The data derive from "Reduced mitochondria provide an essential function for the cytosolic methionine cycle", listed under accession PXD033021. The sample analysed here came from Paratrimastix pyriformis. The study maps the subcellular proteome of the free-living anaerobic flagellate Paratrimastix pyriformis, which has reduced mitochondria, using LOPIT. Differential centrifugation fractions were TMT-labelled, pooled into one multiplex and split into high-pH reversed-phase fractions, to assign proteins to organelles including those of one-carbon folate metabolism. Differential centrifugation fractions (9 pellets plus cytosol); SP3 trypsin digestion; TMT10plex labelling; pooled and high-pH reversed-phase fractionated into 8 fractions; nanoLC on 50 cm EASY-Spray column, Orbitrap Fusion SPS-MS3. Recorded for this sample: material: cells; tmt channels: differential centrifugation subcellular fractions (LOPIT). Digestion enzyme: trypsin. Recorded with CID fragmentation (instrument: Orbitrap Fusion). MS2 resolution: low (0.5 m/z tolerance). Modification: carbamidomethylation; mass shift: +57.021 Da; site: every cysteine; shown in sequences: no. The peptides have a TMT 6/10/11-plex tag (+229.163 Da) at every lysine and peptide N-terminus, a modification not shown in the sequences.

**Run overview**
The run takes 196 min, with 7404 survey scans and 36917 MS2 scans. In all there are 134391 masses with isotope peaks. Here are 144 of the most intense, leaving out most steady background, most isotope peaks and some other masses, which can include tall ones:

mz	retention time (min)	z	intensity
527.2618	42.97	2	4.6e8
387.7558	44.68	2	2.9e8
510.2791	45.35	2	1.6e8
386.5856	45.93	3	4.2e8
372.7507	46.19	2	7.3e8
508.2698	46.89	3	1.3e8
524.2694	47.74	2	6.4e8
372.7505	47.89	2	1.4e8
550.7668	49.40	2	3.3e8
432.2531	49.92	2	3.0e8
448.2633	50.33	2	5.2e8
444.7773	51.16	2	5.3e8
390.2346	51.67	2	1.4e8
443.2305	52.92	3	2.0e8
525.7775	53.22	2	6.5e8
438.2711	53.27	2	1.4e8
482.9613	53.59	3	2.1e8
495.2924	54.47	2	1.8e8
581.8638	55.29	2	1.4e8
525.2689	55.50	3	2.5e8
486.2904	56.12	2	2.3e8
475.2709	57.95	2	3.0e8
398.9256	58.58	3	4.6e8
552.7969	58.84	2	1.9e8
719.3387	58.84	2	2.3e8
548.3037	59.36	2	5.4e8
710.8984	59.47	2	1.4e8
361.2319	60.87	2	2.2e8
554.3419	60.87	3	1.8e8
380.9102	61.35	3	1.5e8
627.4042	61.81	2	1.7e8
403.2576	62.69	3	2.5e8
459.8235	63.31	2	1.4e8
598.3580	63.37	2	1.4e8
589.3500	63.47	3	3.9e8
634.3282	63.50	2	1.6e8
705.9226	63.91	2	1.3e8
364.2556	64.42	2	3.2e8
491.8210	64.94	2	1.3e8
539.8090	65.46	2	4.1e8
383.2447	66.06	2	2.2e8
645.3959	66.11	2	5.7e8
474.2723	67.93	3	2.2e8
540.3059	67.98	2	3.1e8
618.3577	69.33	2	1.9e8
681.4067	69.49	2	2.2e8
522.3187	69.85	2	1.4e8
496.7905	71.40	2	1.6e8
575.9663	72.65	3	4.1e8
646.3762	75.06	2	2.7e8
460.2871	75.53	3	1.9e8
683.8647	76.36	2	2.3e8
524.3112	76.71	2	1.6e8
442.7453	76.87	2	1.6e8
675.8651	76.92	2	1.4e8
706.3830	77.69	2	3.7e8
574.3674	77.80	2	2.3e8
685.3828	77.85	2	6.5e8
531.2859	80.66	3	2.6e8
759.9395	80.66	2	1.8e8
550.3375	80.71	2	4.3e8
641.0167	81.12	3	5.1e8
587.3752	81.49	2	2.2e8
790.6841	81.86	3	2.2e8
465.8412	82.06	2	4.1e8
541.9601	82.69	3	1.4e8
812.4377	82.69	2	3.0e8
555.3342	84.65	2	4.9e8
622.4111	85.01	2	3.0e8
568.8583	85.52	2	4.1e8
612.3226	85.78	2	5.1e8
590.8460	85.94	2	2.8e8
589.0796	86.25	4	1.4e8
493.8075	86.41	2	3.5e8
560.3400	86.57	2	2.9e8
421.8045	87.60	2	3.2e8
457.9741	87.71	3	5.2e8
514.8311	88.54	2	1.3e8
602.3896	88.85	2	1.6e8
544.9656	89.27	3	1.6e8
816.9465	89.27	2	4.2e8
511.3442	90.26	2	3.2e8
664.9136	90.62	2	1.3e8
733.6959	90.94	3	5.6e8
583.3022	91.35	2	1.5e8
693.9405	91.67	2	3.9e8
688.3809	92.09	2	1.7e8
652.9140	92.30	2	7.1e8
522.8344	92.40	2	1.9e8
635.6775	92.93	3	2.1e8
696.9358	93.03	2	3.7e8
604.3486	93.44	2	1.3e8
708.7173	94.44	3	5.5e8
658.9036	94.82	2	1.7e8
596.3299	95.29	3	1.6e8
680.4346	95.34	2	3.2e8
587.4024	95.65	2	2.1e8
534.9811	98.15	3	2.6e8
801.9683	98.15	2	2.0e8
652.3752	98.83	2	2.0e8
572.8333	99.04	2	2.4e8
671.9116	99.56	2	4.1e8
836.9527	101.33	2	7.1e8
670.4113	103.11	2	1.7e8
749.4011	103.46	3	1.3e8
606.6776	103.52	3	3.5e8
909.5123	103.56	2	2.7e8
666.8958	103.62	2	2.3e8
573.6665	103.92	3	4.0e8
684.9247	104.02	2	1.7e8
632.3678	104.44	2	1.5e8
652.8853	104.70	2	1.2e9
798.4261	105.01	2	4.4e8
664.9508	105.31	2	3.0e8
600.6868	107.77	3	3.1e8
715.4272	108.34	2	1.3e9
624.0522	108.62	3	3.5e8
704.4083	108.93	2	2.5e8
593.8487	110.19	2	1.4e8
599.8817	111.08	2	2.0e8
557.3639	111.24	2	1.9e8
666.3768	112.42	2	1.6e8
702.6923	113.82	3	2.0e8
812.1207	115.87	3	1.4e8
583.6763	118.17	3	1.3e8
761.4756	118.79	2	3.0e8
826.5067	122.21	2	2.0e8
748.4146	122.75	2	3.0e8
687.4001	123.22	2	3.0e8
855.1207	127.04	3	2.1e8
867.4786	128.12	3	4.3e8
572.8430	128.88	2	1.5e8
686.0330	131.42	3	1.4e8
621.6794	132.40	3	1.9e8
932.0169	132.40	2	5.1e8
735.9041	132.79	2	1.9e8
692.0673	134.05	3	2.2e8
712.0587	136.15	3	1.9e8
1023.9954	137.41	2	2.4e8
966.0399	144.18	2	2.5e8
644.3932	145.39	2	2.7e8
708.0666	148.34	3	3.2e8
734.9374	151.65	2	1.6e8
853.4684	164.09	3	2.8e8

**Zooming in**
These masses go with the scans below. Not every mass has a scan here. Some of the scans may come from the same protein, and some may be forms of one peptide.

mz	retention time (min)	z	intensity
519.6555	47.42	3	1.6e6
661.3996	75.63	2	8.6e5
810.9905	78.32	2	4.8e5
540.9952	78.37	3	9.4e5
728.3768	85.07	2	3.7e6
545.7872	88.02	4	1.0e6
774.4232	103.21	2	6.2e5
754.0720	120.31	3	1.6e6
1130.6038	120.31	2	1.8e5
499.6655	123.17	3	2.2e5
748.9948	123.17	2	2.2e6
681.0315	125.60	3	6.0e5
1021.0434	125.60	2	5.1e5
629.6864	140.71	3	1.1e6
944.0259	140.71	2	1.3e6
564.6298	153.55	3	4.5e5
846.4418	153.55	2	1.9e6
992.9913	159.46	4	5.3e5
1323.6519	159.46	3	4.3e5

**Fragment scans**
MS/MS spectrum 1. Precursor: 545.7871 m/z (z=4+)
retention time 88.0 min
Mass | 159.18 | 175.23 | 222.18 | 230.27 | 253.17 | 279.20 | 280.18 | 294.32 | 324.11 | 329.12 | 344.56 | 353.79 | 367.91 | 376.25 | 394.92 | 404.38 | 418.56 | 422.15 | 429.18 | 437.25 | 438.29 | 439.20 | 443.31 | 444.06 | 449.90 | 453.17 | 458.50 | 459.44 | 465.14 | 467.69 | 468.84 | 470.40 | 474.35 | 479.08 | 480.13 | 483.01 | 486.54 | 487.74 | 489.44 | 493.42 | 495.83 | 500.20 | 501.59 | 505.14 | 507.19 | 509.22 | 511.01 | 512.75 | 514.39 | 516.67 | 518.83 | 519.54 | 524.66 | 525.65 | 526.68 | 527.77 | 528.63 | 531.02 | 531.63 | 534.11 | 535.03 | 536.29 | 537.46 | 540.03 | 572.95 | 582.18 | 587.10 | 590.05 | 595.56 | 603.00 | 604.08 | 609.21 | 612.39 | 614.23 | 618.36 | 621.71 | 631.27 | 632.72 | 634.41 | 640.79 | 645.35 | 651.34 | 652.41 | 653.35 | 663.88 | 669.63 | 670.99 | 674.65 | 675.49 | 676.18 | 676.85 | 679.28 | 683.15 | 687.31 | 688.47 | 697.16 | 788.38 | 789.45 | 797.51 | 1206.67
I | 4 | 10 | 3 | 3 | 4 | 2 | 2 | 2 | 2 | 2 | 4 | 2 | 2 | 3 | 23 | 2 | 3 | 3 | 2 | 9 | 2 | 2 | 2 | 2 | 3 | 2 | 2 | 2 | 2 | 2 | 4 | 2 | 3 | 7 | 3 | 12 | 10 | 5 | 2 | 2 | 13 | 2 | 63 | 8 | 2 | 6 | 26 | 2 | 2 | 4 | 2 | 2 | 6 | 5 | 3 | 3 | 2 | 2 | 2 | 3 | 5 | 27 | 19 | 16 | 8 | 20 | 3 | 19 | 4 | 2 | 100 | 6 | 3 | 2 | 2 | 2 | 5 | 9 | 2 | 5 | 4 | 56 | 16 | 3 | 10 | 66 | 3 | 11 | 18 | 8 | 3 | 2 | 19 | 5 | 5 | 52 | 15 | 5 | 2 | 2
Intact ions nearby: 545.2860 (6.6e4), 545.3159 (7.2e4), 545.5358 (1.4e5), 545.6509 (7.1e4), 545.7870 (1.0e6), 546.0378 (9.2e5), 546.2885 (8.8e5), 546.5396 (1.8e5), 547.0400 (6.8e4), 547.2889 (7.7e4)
Annotated peaks: {"y1": 175.23, "y3": 437.25, "y4": 536.29, "y5": 651.34, "y6": 788.38, "y6 2+": 394.92, "y13 2+": 797.51, "b1 2+": 294.32, "b6 2+": 540.03, "b7": 1206.67, "b7 2+": 604.08, "b8 2+": 697.16, "b11 3+": 582.18, "b13 3+": 669.63, "b4 2+ or y12 3+": 483.01, "imm. W": 159.18, "y3 M+1": 438.29, "y5 M+1": 652.41, "y6 M+1": 789.45}
Best hit: KFTEGGQWHDVFDR
Chance of being right: 0.99

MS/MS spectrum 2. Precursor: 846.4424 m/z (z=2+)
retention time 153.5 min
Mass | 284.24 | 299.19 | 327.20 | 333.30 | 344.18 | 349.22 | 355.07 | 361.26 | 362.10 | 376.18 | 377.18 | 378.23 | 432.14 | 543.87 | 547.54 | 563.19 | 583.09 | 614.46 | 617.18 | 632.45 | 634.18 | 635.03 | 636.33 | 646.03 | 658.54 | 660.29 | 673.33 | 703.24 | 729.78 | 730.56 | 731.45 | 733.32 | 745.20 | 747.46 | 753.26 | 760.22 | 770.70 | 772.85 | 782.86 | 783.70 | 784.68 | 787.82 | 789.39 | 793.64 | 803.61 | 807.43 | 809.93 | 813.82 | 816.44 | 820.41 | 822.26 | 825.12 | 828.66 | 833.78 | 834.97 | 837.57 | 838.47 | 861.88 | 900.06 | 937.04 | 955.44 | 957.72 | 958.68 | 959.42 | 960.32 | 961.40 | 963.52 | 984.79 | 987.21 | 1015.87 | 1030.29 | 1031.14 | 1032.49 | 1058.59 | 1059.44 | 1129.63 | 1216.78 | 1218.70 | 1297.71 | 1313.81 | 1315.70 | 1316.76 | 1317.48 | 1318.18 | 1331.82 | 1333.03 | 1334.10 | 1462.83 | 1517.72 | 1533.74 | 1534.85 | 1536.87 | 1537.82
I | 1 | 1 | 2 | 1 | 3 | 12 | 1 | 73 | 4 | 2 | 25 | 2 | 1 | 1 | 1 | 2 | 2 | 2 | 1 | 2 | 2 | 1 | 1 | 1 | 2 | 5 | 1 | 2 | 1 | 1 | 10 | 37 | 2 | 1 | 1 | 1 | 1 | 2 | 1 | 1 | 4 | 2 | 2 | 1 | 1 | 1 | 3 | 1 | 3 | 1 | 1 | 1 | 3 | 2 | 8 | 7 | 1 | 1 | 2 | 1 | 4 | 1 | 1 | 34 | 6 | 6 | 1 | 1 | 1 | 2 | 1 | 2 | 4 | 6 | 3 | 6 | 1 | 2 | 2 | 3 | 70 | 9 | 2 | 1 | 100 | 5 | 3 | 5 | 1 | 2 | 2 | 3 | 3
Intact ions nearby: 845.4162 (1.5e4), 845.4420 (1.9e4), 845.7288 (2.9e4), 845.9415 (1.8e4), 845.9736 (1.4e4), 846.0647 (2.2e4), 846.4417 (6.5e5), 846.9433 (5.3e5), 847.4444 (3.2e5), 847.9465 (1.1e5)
Annotated peaks: {"y2": 361.26, "y4": 563.19, "y6": 733.32, "y8": 961.40, "y9": 1032.49, "y11": 1315.70, "b1": 377.18, "b3": 660.29, "b4": 731.45, "b6": 959.42, "b7": 1058.59, "b8": 1129.63, "b10": 1331.82, "y2-NH3": 344.18, "y11-H2O": 1297.71, "b10-H2O": 1313.81, "a1": 349.22, "a3": 632.45, "a5": 816.44, "precursor-H2O 2+": 837.57, "y2 M+1": 362.10, "b1 M+1": 378.23, "b6 M+1": 960.32, "b7 M+1": 1059.44, "y11 M+1": 1316.76}
Best hit: FPWALDVASDWR
Chance of being right: 0.99

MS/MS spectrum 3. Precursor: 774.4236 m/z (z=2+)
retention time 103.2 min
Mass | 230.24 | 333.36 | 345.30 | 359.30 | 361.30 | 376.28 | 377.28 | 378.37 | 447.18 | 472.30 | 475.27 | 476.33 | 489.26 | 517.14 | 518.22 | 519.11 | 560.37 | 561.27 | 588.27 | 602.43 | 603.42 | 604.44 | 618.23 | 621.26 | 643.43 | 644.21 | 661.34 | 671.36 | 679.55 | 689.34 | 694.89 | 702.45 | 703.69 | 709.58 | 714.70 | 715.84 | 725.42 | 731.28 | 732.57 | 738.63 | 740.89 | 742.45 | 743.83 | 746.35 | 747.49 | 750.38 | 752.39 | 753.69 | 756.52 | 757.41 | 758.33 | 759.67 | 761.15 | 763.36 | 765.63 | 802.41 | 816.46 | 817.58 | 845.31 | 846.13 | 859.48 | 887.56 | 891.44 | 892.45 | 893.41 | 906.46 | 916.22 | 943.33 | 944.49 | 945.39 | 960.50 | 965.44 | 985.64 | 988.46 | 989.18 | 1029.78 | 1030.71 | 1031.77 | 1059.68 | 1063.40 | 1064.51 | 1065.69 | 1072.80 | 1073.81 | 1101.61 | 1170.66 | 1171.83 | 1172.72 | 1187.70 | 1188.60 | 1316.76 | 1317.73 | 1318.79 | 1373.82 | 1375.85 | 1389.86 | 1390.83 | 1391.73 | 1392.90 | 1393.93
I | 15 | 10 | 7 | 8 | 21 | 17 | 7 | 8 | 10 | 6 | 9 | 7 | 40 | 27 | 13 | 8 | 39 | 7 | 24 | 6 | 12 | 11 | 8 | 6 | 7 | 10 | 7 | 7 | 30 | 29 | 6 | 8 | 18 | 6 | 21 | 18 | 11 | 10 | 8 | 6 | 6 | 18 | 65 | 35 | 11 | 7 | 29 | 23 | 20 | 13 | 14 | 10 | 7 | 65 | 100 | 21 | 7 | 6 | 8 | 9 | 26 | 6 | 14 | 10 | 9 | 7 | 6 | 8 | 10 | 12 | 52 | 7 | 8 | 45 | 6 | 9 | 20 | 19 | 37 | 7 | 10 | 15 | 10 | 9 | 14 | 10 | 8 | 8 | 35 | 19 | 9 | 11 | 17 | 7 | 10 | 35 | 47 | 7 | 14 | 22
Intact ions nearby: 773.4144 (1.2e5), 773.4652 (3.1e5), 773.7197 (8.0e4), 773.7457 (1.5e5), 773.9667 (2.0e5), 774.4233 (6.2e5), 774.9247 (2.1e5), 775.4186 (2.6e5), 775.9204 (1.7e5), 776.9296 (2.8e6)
Annotated peaks: {"y5": 447.18, "y7 2+": 345.30, "y8": 746.35, "y10": 960.50, "y11": 1059.68, "y12": 1187.70, "b1": 361.30, "b2": 489.26, "b3": 588.27, "b5": 802.41, "b7": 988.46, "b8": 1101.61, "b11": 1316.76, "b12": 1373.82, "b2-NH3": 472.30, "b9-H2O": 1170.66, "a4": 661.34, "y6 or a3": 560.37, "b4 or y7": 689.34, "y9 or b6": 859.48, "precursor-H2O 2+": 765.63, "y8 M+1": 747.49, "b9-H2O M+1": 1171.83}
Best hit: MQVTLGELSAGGR
Chance of being right: 0.99

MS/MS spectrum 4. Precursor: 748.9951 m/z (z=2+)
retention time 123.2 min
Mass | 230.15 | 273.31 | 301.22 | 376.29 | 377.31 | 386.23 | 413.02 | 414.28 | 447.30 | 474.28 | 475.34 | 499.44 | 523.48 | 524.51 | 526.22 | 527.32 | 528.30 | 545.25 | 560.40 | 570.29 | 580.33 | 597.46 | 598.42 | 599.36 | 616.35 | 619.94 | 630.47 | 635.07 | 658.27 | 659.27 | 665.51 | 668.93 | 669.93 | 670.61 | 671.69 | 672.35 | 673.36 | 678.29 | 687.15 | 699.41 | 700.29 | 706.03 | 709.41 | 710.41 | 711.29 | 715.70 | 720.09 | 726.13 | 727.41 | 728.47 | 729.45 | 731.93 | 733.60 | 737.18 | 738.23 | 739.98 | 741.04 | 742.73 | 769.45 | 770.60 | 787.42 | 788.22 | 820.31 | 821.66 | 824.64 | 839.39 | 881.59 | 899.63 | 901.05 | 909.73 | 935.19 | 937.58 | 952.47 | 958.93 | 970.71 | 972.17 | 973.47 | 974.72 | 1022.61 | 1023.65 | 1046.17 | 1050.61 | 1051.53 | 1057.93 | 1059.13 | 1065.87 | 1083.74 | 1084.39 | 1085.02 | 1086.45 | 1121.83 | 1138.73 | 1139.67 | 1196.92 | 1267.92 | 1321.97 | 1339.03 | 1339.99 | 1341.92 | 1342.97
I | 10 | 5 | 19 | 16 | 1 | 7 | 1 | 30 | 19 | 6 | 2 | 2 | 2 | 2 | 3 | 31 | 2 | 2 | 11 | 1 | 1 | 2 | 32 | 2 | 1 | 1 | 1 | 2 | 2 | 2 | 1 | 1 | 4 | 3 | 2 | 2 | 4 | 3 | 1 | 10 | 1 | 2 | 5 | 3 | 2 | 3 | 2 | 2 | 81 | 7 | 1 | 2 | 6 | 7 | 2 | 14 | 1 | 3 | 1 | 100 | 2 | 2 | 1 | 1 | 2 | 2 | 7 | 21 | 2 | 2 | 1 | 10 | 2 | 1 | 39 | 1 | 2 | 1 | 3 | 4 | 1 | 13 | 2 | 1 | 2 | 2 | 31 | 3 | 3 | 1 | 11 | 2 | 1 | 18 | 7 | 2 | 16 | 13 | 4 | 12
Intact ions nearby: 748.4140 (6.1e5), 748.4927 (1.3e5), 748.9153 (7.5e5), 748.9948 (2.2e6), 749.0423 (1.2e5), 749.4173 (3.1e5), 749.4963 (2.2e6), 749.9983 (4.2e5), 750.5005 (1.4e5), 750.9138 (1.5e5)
Annotated peaks: {"y1": 376.29, "y2": 447.30, "y3": 560.40, "y4": 673.36, "y5": 770.60, "y6": 899.63, "y7": 970.71, "y8": 1083.74, "y9": 1196.92, "b1": 301.22, "b2": 414.28, "b3": 527.32, "b4": 598.42, "b5": 727.41, "b7": 937.58, "b8": 1050.61, "b9": 1121.83, "y6-H2O": 881.59, "b5-H2O": 709.41, "a1": 273.31, "a3": 499.44, "a5": 699.41, "a8": 1022.61, "precursor-H2O 2+": 739.98, "y1 M+1": 377.31, "b3 M+1": 528.30, "b4 M+1": 599.36, "b5 M+1": 728.47, "b8 M+1": 1051.53}
Best hit: AILAEPLLAK
Chance of being right: 0.99

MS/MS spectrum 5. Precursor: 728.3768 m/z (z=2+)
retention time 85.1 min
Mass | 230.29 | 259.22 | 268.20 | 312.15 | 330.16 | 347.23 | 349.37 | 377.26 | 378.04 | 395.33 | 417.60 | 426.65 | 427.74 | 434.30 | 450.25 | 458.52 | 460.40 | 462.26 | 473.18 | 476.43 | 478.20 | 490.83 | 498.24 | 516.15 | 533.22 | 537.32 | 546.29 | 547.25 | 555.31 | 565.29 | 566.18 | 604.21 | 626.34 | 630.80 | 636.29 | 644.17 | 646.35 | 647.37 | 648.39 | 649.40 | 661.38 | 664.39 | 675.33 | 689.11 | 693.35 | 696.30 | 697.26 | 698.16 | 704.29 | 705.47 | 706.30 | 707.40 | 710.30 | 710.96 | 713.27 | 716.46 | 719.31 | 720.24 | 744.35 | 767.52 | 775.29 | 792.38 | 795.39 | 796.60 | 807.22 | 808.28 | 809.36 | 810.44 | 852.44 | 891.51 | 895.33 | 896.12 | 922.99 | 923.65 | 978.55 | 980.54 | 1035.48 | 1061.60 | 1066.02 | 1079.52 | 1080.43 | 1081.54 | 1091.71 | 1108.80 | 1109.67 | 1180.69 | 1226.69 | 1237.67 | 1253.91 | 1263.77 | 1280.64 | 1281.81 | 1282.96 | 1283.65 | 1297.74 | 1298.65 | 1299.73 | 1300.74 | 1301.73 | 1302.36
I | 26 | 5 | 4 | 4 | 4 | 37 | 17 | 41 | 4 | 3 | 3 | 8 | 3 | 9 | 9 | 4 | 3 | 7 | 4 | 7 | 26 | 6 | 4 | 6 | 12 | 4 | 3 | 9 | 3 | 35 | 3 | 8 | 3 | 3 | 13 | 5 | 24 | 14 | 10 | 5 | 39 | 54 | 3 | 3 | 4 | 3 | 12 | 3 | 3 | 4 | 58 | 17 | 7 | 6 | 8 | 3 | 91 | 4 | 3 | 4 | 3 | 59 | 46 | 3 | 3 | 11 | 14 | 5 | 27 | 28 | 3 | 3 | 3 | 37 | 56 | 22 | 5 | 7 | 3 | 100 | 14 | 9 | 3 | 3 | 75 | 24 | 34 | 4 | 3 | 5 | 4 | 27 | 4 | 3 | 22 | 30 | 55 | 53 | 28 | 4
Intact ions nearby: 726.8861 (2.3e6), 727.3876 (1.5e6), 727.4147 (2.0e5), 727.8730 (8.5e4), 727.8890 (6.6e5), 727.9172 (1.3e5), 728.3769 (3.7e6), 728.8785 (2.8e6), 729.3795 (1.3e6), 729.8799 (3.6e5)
Annotated peaks: {"y3": 347.23, "y4": 476.43, "y5": 533.22, "y6": 604.21, "y7": 661.38, "y8": 792.38, "y9": 891.51, "y10": 978.55, "y11": 1079.52, "b1": 377.26, "b2": 478.20, "b3": 565.29, "b4": 664.39, "b5": 795.39, "b6": 852.44, "b7": 923.65, "b8": 980.54, "b9": 1109.67, "b10": 1180.69, "b11": 1281.81, "y2-NH3": 259.22, "y3-NH3": 330.16, "y8-NH3": 775.29, "y11-H2O": 1061.60, "b2-H2O": 460.40, "b3-H2O": 547.25, "b4-H2O": 646.35, "b9-H2O": 1091.71, "b11-H2O": 1263.77, "a1": 349.37, "a2": 450.25, "a3": 537.32, "a4": 636.29, "a5": 767.52, "precursor-H2O 2+": 719.31, "b3 M+1": 566.18, "y11 M+1": 1080.43, "b11 M+1": 1282.96}
Best hit: FTSVMGAGEATR
Chance of being right: 0.99

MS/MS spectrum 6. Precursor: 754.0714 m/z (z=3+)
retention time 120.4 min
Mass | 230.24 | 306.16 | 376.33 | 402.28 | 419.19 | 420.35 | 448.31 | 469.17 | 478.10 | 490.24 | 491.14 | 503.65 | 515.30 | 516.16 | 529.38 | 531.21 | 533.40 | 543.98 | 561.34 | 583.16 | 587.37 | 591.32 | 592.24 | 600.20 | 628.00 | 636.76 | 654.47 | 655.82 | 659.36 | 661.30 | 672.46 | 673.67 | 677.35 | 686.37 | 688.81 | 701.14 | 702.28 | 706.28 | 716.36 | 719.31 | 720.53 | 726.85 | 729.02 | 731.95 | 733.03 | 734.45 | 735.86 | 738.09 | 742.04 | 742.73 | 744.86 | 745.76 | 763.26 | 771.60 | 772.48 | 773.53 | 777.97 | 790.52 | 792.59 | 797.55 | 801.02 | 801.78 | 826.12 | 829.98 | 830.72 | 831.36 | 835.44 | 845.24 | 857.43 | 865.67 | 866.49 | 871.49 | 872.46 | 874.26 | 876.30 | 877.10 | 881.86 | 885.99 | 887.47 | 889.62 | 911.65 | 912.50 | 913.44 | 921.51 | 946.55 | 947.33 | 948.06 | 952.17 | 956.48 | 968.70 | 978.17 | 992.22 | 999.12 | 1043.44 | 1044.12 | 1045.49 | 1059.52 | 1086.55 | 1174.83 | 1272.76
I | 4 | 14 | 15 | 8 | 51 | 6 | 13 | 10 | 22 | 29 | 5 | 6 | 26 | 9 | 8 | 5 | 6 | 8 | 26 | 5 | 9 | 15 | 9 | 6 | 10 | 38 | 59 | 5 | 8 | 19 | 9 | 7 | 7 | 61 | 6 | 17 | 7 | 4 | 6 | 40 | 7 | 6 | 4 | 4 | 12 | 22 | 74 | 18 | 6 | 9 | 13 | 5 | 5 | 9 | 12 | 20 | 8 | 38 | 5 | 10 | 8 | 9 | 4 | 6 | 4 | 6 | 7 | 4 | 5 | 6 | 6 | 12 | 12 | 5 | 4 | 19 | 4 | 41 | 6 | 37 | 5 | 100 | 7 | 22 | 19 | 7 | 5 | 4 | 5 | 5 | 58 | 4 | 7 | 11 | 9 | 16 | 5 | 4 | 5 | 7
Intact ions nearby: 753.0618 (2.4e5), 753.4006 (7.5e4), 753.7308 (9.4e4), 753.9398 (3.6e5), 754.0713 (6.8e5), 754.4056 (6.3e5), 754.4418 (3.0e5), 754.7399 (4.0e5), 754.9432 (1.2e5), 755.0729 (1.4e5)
Annotated peaks: {"y2": 306.16, "y3": 419.19, "y4": 490.24, "y5": 591.32, "y6": 719.31, "y7": 790.52, "y8": 889.62, "y10": 1045.49, "b2": 402.28, "b3": 515.30, "b6": 797.55, "b9": 1086.55, "b11 2+": 636.76, "b12 2+": 686.37, "b13 2+": 735.86, "b14 2+": 771.60, "b15 2+": 835.44, "b16 2+": 885.99, "b18 2+": 978.17, "b19 2+": 1043.44, "y8-H2O": 871.49, "y8-NH3": 872.46, "b11-H2O 2+": 628.00, "b12-H2O 2+": 677.35, "b16-H2O 2+": 877.10, "b17-H2O 2+": 912.50, "y3 M+1": 420.35, "y4 M+1": 491.14, "b3 M+1": 516.16}
Best hit: ATLPGQTGMEGVVAQTAIMR
Chance of being right: 0.99

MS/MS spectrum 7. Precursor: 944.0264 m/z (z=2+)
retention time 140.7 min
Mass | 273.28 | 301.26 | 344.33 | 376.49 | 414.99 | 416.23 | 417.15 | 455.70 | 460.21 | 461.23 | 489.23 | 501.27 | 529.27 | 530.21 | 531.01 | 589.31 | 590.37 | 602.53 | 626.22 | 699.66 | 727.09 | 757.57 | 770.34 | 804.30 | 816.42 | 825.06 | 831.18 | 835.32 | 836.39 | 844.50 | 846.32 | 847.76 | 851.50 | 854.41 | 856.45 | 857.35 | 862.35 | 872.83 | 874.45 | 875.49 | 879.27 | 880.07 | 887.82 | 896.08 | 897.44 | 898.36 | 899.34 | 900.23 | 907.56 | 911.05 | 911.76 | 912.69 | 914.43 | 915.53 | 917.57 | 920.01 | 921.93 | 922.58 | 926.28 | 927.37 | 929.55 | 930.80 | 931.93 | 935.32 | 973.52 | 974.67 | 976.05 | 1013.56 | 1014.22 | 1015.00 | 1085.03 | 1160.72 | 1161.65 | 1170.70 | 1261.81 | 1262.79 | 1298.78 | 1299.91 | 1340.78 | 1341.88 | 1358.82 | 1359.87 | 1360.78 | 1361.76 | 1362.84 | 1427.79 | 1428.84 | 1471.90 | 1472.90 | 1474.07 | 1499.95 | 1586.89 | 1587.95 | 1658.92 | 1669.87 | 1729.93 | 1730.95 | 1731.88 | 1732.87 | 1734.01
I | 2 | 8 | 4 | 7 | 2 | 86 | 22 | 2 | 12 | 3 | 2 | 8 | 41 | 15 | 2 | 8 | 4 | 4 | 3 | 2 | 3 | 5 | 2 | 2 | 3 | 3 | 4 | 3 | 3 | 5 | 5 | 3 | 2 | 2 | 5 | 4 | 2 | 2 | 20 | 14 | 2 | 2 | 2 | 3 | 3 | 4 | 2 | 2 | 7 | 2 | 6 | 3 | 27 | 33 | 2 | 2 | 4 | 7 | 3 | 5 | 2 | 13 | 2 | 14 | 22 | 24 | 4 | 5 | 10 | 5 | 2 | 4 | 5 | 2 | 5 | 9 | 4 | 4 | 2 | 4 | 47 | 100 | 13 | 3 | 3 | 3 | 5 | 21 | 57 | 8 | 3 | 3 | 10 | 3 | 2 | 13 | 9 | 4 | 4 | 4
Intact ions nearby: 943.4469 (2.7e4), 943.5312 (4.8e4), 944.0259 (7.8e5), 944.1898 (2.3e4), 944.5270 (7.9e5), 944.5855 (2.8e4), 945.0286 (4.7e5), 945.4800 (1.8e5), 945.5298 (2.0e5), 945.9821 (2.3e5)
Annotated peaks: {"y4": 460.21, "y5": 589.31, "y8": 914.43, "y9": 1013.56, "y10": 1160.72, "y12": 1358.82, "y13": 1471.90, "y14": 1586.89, "b1": 301.26, "b2": 416.23, "b3": 529.27, "b4": 626.22, "b6": 874.45, "b7": 973.52, "b10": 1298.78, "b11": 1427.79, "y8-NH3": 897.44, "y12-H2O": 1340.78, "b6-H2O": 856.45, "a1": 273.28, "a3": 501.27, "precursor-H2O 2+": 935.32, "b2 M+1": 417.15, "y4 M+1": 461.23, "b3 M+1": 530.21, "b6 M+1": 875.49, "b10 M+1": 1299.91}
Best hit: ADLPTFVPVEEALTR
Chance of being right: 0.99

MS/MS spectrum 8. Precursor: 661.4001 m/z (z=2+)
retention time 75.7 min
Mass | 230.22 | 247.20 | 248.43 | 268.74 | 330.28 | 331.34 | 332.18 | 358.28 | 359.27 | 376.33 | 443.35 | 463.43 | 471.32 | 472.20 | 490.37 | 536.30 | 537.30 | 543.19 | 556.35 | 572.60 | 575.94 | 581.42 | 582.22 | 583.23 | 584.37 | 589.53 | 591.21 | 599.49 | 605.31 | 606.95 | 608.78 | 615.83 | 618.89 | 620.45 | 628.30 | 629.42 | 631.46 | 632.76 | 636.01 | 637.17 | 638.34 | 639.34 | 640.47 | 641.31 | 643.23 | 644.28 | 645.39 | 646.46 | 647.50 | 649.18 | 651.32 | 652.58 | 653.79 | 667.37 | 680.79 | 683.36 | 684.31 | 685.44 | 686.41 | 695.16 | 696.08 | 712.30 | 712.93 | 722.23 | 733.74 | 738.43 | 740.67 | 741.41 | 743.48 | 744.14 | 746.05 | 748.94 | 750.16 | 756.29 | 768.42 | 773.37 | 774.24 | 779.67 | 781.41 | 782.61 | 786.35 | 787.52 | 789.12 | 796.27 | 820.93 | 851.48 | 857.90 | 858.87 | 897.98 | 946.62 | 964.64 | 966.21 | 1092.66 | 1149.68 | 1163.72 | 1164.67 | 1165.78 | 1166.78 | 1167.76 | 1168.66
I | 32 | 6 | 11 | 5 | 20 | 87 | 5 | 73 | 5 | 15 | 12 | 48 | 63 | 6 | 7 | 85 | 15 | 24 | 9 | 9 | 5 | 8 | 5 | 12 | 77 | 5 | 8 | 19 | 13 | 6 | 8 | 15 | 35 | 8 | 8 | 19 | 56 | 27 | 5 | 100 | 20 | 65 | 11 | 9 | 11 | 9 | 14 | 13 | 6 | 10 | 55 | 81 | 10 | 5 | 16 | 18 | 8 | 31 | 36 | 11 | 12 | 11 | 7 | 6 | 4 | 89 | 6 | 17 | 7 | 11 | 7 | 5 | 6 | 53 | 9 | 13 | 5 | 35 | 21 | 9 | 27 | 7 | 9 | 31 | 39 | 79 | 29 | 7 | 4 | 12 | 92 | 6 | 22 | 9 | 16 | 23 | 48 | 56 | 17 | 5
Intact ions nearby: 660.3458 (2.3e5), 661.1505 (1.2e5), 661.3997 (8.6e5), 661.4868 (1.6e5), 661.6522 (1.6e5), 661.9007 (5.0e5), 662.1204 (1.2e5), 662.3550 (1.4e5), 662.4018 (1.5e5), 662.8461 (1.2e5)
Annotated peaks: {"y1": 376.33, "y2": 536.30, "y4": 738.43, "y5": 851.48, "y6": 964.64, "b2": 471.32, "b3": 584.37, "b4": 685.44, "b5": 786.35, "b4-H2O": 667.37, "b5-H2O": 768.42, "a1": 330.28, "a2": 443.35, "a3": 556.35, "b1 or y1-H2O": 358.28, "b6 or y6-H2O": 946.62, "precursor-H2O 2+": 652.58, "b2 M+1": 472.20, "y2 M+1": 537.30, "b5 M+1": 787.52}
Best hit: QLLTTCK
Chance of being right: 0.99

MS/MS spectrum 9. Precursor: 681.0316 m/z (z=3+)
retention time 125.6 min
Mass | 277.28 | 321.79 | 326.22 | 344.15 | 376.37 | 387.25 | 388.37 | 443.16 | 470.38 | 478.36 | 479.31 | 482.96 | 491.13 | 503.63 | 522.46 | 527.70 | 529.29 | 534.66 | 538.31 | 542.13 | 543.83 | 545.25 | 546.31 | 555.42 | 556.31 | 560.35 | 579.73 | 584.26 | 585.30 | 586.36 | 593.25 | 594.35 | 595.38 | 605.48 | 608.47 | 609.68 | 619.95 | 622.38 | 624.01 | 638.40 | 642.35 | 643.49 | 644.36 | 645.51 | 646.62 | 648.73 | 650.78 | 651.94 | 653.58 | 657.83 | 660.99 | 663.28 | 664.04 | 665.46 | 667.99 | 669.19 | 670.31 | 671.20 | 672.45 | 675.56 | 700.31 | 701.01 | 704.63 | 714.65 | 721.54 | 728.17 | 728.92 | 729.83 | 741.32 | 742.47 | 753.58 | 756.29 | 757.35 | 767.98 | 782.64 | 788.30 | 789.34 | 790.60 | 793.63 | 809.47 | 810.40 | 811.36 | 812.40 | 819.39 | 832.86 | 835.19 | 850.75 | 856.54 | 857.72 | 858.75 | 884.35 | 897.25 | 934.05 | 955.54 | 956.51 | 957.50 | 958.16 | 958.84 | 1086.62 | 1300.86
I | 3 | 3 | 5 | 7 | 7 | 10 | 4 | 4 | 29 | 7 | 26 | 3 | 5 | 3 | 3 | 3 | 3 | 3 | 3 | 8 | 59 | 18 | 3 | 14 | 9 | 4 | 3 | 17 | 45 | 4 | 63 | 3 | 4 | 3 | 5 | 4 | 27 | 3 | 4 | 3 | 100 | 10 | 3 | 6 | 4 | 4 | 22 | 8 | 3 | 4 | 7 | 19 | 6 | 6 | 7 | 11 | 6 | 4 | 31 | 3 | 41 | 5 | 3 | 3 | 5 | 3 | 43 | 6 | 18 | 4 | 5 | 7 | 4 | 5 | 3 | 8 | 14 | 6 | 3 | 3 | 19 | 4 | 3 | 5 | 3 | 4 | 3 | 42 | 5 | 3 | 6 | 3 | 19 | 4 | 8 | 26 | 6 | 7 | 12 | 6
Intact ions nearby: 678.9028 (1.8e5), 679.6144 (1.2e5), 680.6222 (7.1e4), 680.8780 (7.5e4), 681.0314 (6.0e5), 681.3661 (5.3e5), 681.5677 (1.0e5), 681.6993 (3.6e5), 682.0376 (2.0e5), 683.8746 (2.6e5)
Annotated peaks: {"y4": 470.38, "y5": 585.30, "y7": 741.32, "y8": 856.54, "y9": 955.54, "y9 2+": 478.36, "b3": 545.25, "b6": 810.40, "b7": 957.50, "b7 2+": 479.31, "b8": 1086.62, "b8 2+": 543.83, "b9 2+": 593.25, "b10 2+": 650.78, "b12 2+": 728.92, "b16 2+": 934.05, "b9-H2O 2+": 584.26, "y6 or b4": 642.35, "y13 2+ or b11 2+": 700.31, "b3 M+1": 546.31, "y5 M+1": 586.36, "y7 M+1": 742.47, "b6 M+1": 811.36, "y8 M+1": 857.72}
Best hit: VDTPPAFEVDVGDPVVR
Chance of being right: 0.99

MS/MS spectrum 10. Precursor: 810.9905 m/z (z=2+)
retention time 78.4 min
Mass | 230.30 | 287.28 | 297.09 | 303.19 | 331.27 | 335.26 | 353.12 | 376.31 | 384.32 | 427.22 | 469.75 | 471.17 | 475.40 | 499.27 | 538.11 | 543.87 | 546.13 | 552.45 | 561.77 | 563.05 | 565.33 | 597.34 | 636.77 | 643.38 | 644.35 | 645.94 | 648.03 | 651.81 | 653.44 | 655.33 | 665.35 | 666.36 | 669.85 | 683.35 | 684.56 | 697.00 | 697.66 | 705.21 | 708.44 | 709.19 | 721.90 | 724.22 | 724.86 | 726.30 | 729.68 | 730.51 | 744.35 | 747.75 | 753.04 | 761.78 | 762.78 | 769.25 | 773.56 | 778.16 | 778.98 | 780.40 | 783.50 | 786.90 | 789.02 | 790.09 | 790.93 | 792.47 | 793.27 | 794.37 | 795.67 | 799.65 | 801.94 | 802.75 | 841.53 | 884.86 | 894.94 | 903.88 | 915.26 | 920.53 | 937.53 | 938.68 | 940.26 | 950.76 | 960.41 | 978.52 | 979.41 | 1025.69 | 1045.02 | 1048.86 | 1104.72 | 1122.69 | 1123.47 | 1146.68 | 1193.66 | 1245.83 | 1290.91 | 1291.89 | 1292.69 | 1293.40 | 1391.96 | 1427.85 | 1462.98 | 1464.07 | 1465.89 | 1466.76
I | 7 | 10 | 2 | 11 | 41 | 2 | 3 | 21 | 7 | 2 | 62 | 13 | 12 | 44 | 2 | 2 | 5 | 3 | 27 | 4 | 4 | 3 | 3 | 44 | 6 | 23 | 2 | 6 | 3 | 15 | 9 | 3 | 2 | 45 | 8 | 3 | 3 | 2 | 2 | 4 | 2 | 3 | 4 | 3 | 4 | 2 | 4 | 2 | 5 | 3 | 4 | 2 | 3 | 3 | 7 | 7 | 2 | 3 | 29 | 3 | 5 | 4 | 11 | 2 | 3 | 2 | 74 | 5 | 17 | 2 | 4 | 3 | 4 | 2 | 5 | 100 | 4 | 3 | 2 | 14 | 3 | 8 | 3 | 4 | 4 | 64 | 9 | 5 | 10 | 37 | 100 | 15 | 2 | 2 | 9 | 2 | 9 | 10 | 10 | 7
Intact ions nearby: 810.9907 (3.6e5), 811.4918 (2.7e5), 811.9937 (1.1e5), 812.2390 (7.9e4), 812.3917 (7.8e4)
Annotated peaks: {"y1": 376.31, "y2": 475.40, "y4": 643.38, "y6": 841.53, "y7": 938.68, "y7 2+": 469.75, "y8": 1025.69, "y9": 1122.69, "y9 2+": 561.77, "y10": 1193.66, "y11": 1290.91, "y11 2+": 645.94, "b1": 331.27, "b3": 499.27, "b5": 683.35, "b6": 780.40, "b8": 978.52, "b10": 1146.68, "b11": 1245.83, "y7-H2O": 920.53, "y9-H2O": 1104.72, "b5-H2O": 665.35, "a1": 303.19, "a3": 471.17, "a5": 655.33, "precursor-H2O 2+": 801.94, "y4 M+1": 644.35, "b5-H2O M+1": 666.36, "b8 M+1": 979.41, "y11 M+1": 1291.89}
Best hit: TPAPSPPTPAVK
Chance of being right: 0.99

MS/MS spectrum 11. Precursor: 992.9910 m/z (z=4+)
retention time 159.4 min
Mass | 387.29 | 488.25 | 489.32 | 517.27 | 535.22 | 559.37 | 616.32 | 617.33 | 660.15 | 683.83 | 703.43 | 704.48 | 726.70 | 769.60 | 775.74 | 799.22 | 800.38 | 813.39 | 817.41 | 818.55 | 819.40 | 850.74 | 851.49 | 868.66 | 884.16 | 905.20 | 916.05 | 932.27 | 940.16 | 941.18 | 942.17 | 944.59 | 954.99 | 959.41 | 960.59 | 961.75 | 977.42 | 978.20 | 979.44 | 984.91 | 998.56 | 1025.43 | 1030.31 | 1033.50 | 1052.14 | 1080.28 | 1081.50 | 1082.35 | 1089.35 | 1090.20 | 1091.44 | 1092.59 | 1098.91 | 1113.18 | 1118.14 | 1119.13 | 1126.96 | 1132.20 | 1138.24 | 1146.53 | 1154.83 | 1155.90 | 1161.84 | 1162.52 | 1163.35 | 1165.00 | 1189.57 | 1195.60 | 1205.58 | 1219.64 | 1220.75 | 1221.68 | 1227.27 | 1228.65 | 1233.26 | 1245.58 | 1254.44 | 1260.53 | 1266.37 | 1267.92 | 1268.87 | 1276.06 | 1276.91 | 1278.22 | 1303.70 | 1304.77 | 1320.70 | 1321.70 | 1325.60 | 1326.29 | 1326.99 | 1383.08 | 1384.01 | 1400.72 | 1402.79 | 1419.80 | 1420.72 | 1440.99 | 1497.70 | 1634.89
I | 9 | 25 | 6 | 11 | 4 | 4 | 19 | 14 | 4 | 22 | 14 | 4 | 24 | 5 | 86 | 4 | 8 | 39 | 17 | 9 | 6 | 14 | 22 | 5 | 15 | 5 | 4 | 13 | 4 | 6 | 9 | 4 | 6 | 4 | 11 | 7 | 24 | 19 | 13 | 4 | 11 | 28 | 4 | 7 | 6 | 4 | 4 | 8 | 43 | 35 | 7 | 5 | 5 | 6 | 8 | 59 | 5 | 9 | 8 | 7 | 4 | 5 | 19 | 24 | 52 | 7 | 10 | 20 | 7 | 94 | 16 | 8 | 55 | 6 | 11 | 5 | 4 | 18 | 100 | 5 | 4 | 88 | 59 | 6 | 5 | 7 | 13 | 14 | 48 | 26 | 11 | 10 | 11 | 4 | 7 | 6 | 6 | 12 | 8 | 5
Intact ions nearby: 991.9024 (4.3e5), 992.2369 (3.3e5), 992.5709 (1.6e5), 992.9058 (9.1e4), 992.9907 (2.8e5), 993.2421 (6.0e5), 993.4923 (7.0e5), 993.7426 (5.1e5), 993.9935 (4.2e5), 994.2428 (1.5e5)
Annotated peaks: {"y3": 387.29, "y4": 488.25, "y5": 559.37, "y6": 616.32, "y7": 703.43, "y8": 817.41, "y9": 977.42, "y11": 1205.58, "y12": 1320.70, "y13": 1419.80, "y20 2+": 1132.20, "y21 2+": 1189.57, "y30 3+": 1119.13, "b3": 517.27, "b15 2+": 932.27, "b17 2+": 1025.43, "b18 2+": 1089.35, "b19 2+": 1162.52, "b21 2+": 1276.06, "b22 2+": 1325.60, "b23 2+": 1383.08, "y9-H2O": 959.41, "y7 M+1": 704.48, "y8 M+1": 818.55, "y13 M+1": 1420.72}
Best hit: ATDPDVGSIFTEEDRDAQFLIVDDLCNSGATLVR
Chance of being right: 0.99

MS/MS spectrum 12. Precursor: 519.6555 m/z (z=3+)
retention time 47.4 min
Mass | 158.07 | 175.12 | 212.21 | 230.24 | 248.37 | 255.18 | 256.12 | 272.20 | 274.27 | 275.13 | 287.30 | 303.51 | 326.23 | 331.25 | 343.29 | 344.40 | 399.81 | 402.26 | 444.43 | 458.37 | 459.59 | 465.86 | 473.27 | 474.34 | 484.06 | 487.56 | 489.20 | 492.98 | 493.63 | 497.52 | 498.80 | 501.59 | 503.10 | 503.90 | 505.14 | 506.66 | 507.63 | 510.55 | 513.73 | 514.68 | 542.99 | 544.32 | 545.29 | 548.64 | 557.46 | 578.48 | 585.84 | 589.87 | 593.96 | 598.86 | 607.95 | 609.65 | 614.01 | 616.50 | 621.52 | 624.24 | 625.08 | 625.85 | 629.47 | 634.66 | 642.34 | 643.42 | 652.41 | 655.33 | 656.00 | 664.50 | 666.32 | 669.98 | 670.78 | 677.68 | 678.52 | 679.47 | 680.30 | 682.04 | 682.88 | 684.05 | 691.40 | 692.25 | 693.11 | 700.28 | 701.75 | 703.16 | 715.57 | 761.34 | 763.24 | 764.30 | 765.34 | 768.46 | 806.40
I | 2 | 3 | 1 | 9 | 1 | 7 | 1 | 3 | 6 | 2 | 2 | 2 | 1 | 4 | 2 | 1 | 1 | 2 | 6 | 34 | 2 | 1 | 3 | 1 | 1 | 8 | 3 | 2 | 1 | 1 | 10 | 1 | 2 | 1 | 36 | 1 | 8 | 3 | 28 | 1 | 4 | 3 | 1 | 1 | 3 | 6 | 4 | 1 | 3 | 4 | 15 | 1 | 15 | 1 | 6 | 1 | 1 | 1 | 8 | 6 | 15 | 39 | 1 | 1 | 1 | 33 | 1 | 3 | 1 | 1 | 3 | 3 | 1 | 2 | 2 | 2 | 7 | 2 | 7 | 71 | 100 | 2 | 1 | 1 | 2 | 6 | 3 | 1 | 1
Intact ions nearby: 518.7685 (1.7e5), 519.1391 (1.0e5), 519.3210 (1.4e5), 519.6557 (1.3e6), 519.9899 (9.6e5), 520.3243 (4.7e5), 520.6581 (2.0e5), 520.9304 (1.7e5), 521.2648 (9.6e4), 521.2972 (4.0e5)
Annotated peaks: no assignments
Best hit: unknown

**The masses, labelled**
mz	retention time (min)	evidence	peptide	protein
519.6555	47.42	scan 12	not assigned	-
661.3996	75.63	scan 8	QLLTTCK	Nicotinamide nmethyltransferase (A0ABQ8UNT9)
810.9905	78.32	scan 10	TPAPSPPTPAVK	Uncharacterized protein (A0ABQ8UPT8)
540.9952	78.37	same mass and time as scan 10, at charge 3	TPAPSPPTPAVK	Uncharacterized protein (A0ABQ8UPT8)
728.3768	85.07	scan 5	FTSVMGAGEATR	Pyridoxamine 5'-phosphate oxidase-related FMN-binding (A0ABQ8UMU6)
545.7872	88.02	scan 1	KFTEGGQWHDVFDR	Ribose-phosphate pyrophosphokinase 4 (A0ABQ8UP33)
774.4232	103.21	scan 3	MQVTLGELSAGGR	Small GTP-binding protein domain (A0ABQ8UJA3)
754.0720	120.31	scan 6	ATLPGQTGMEGVVAQTAIMR	Pyridoxamine 5'-phosphate oxidase-related FMN-binding (A0ABQ8UMU6)
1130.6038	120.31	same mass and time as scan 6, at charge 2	ATLPGQTGMEGVVAQTAIMR	Pyridoxamine 5'-phosphate oxidase-related FMN-binding (A0ABQ8UMU6)
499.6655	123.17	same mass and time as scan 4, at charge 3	AILAEPLLAK	Small GTP-binding protein domain (A0ABQ8UJA3)
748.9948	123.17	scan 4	AILAEPLLAK	Small GTP-binding protein domain (A0ABQ8UJA3)
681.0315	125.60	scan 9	VDTPPAFEVDVGDPVVR	Nicotinamide nmethyltransferase (A0ABQ8UNT9)
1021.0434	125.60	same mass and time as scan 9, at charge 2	VDTPPAFEVDVGDPVVR	Nicotinamide nmethyltransferase (A0ABQ8UNT9)
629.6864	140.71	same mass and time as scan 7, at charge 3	ADLPTFVPVEEALTR	Small GTP-binding protein domain (A0ABQ8UJA3)
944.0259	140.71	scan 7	ADLPTFVPVEEALTR	Small GTP-binding protein domain (A0ABQ8UJA3)
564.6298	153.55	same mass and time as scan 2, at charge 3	FPWALDVASDWR	Uncharacterized protein (A0ABQ8UPT8)
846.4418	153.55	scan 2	FPWALDVASDWR	Uncharacterized protein (A0ABQ8UPT8)
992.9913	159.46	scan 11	ATDPDVGSIFTEEDRDAQFLIVDDLCNSGATLVR	Ribose-phosphate pyrophosphokinase 4 (A0ABQ8UP33)
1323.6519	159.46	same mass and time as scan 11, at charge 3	ATDPDVGSIFTEEDRDAQFLIVDDLCNSGATLVR	Ribose-phosphate pyrophosphokinase 4 (A0ABQ8UP33)

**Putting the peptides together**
- Scans 1 and 11: 2 peptides of Ribose-phosphate pyrophosphokinase 4 (PAPYR_3596, A0ABQ8UP33). These scans cover residues 258-291 and 320-333 of its 380 residues.
- Scans 2 and 10: 2 peptides of Uncharacterized protein (PAPYR_2206, A0ABQ8UPT8). These scans cover residues 5-16 and 142-153 of its 196 residues.
- Scans 3, 4 and 7: 3 peptides of Small GTP-binding protein domain (PAPYR_4866, A0ABQ8UJA3). These scans cover residues 248-257 and 267-294 of its 320 residues.
- Scans 5 and 6: 2 peptides of Pyridoxamine 5'-phosphate oxidase-related FMN-binding (PAPYR_3113, A0ABQ8UMU6). These scans cover residues 97-108 and 179-198 of its 213 residues.
- Scans 8 and 9: 2 peptides of Nicotinamide nmethyltransferase (PAPYR_5036, A0ABQ8UNT9). These scans cover residues 187-193 and 240-256 of its 299 residues.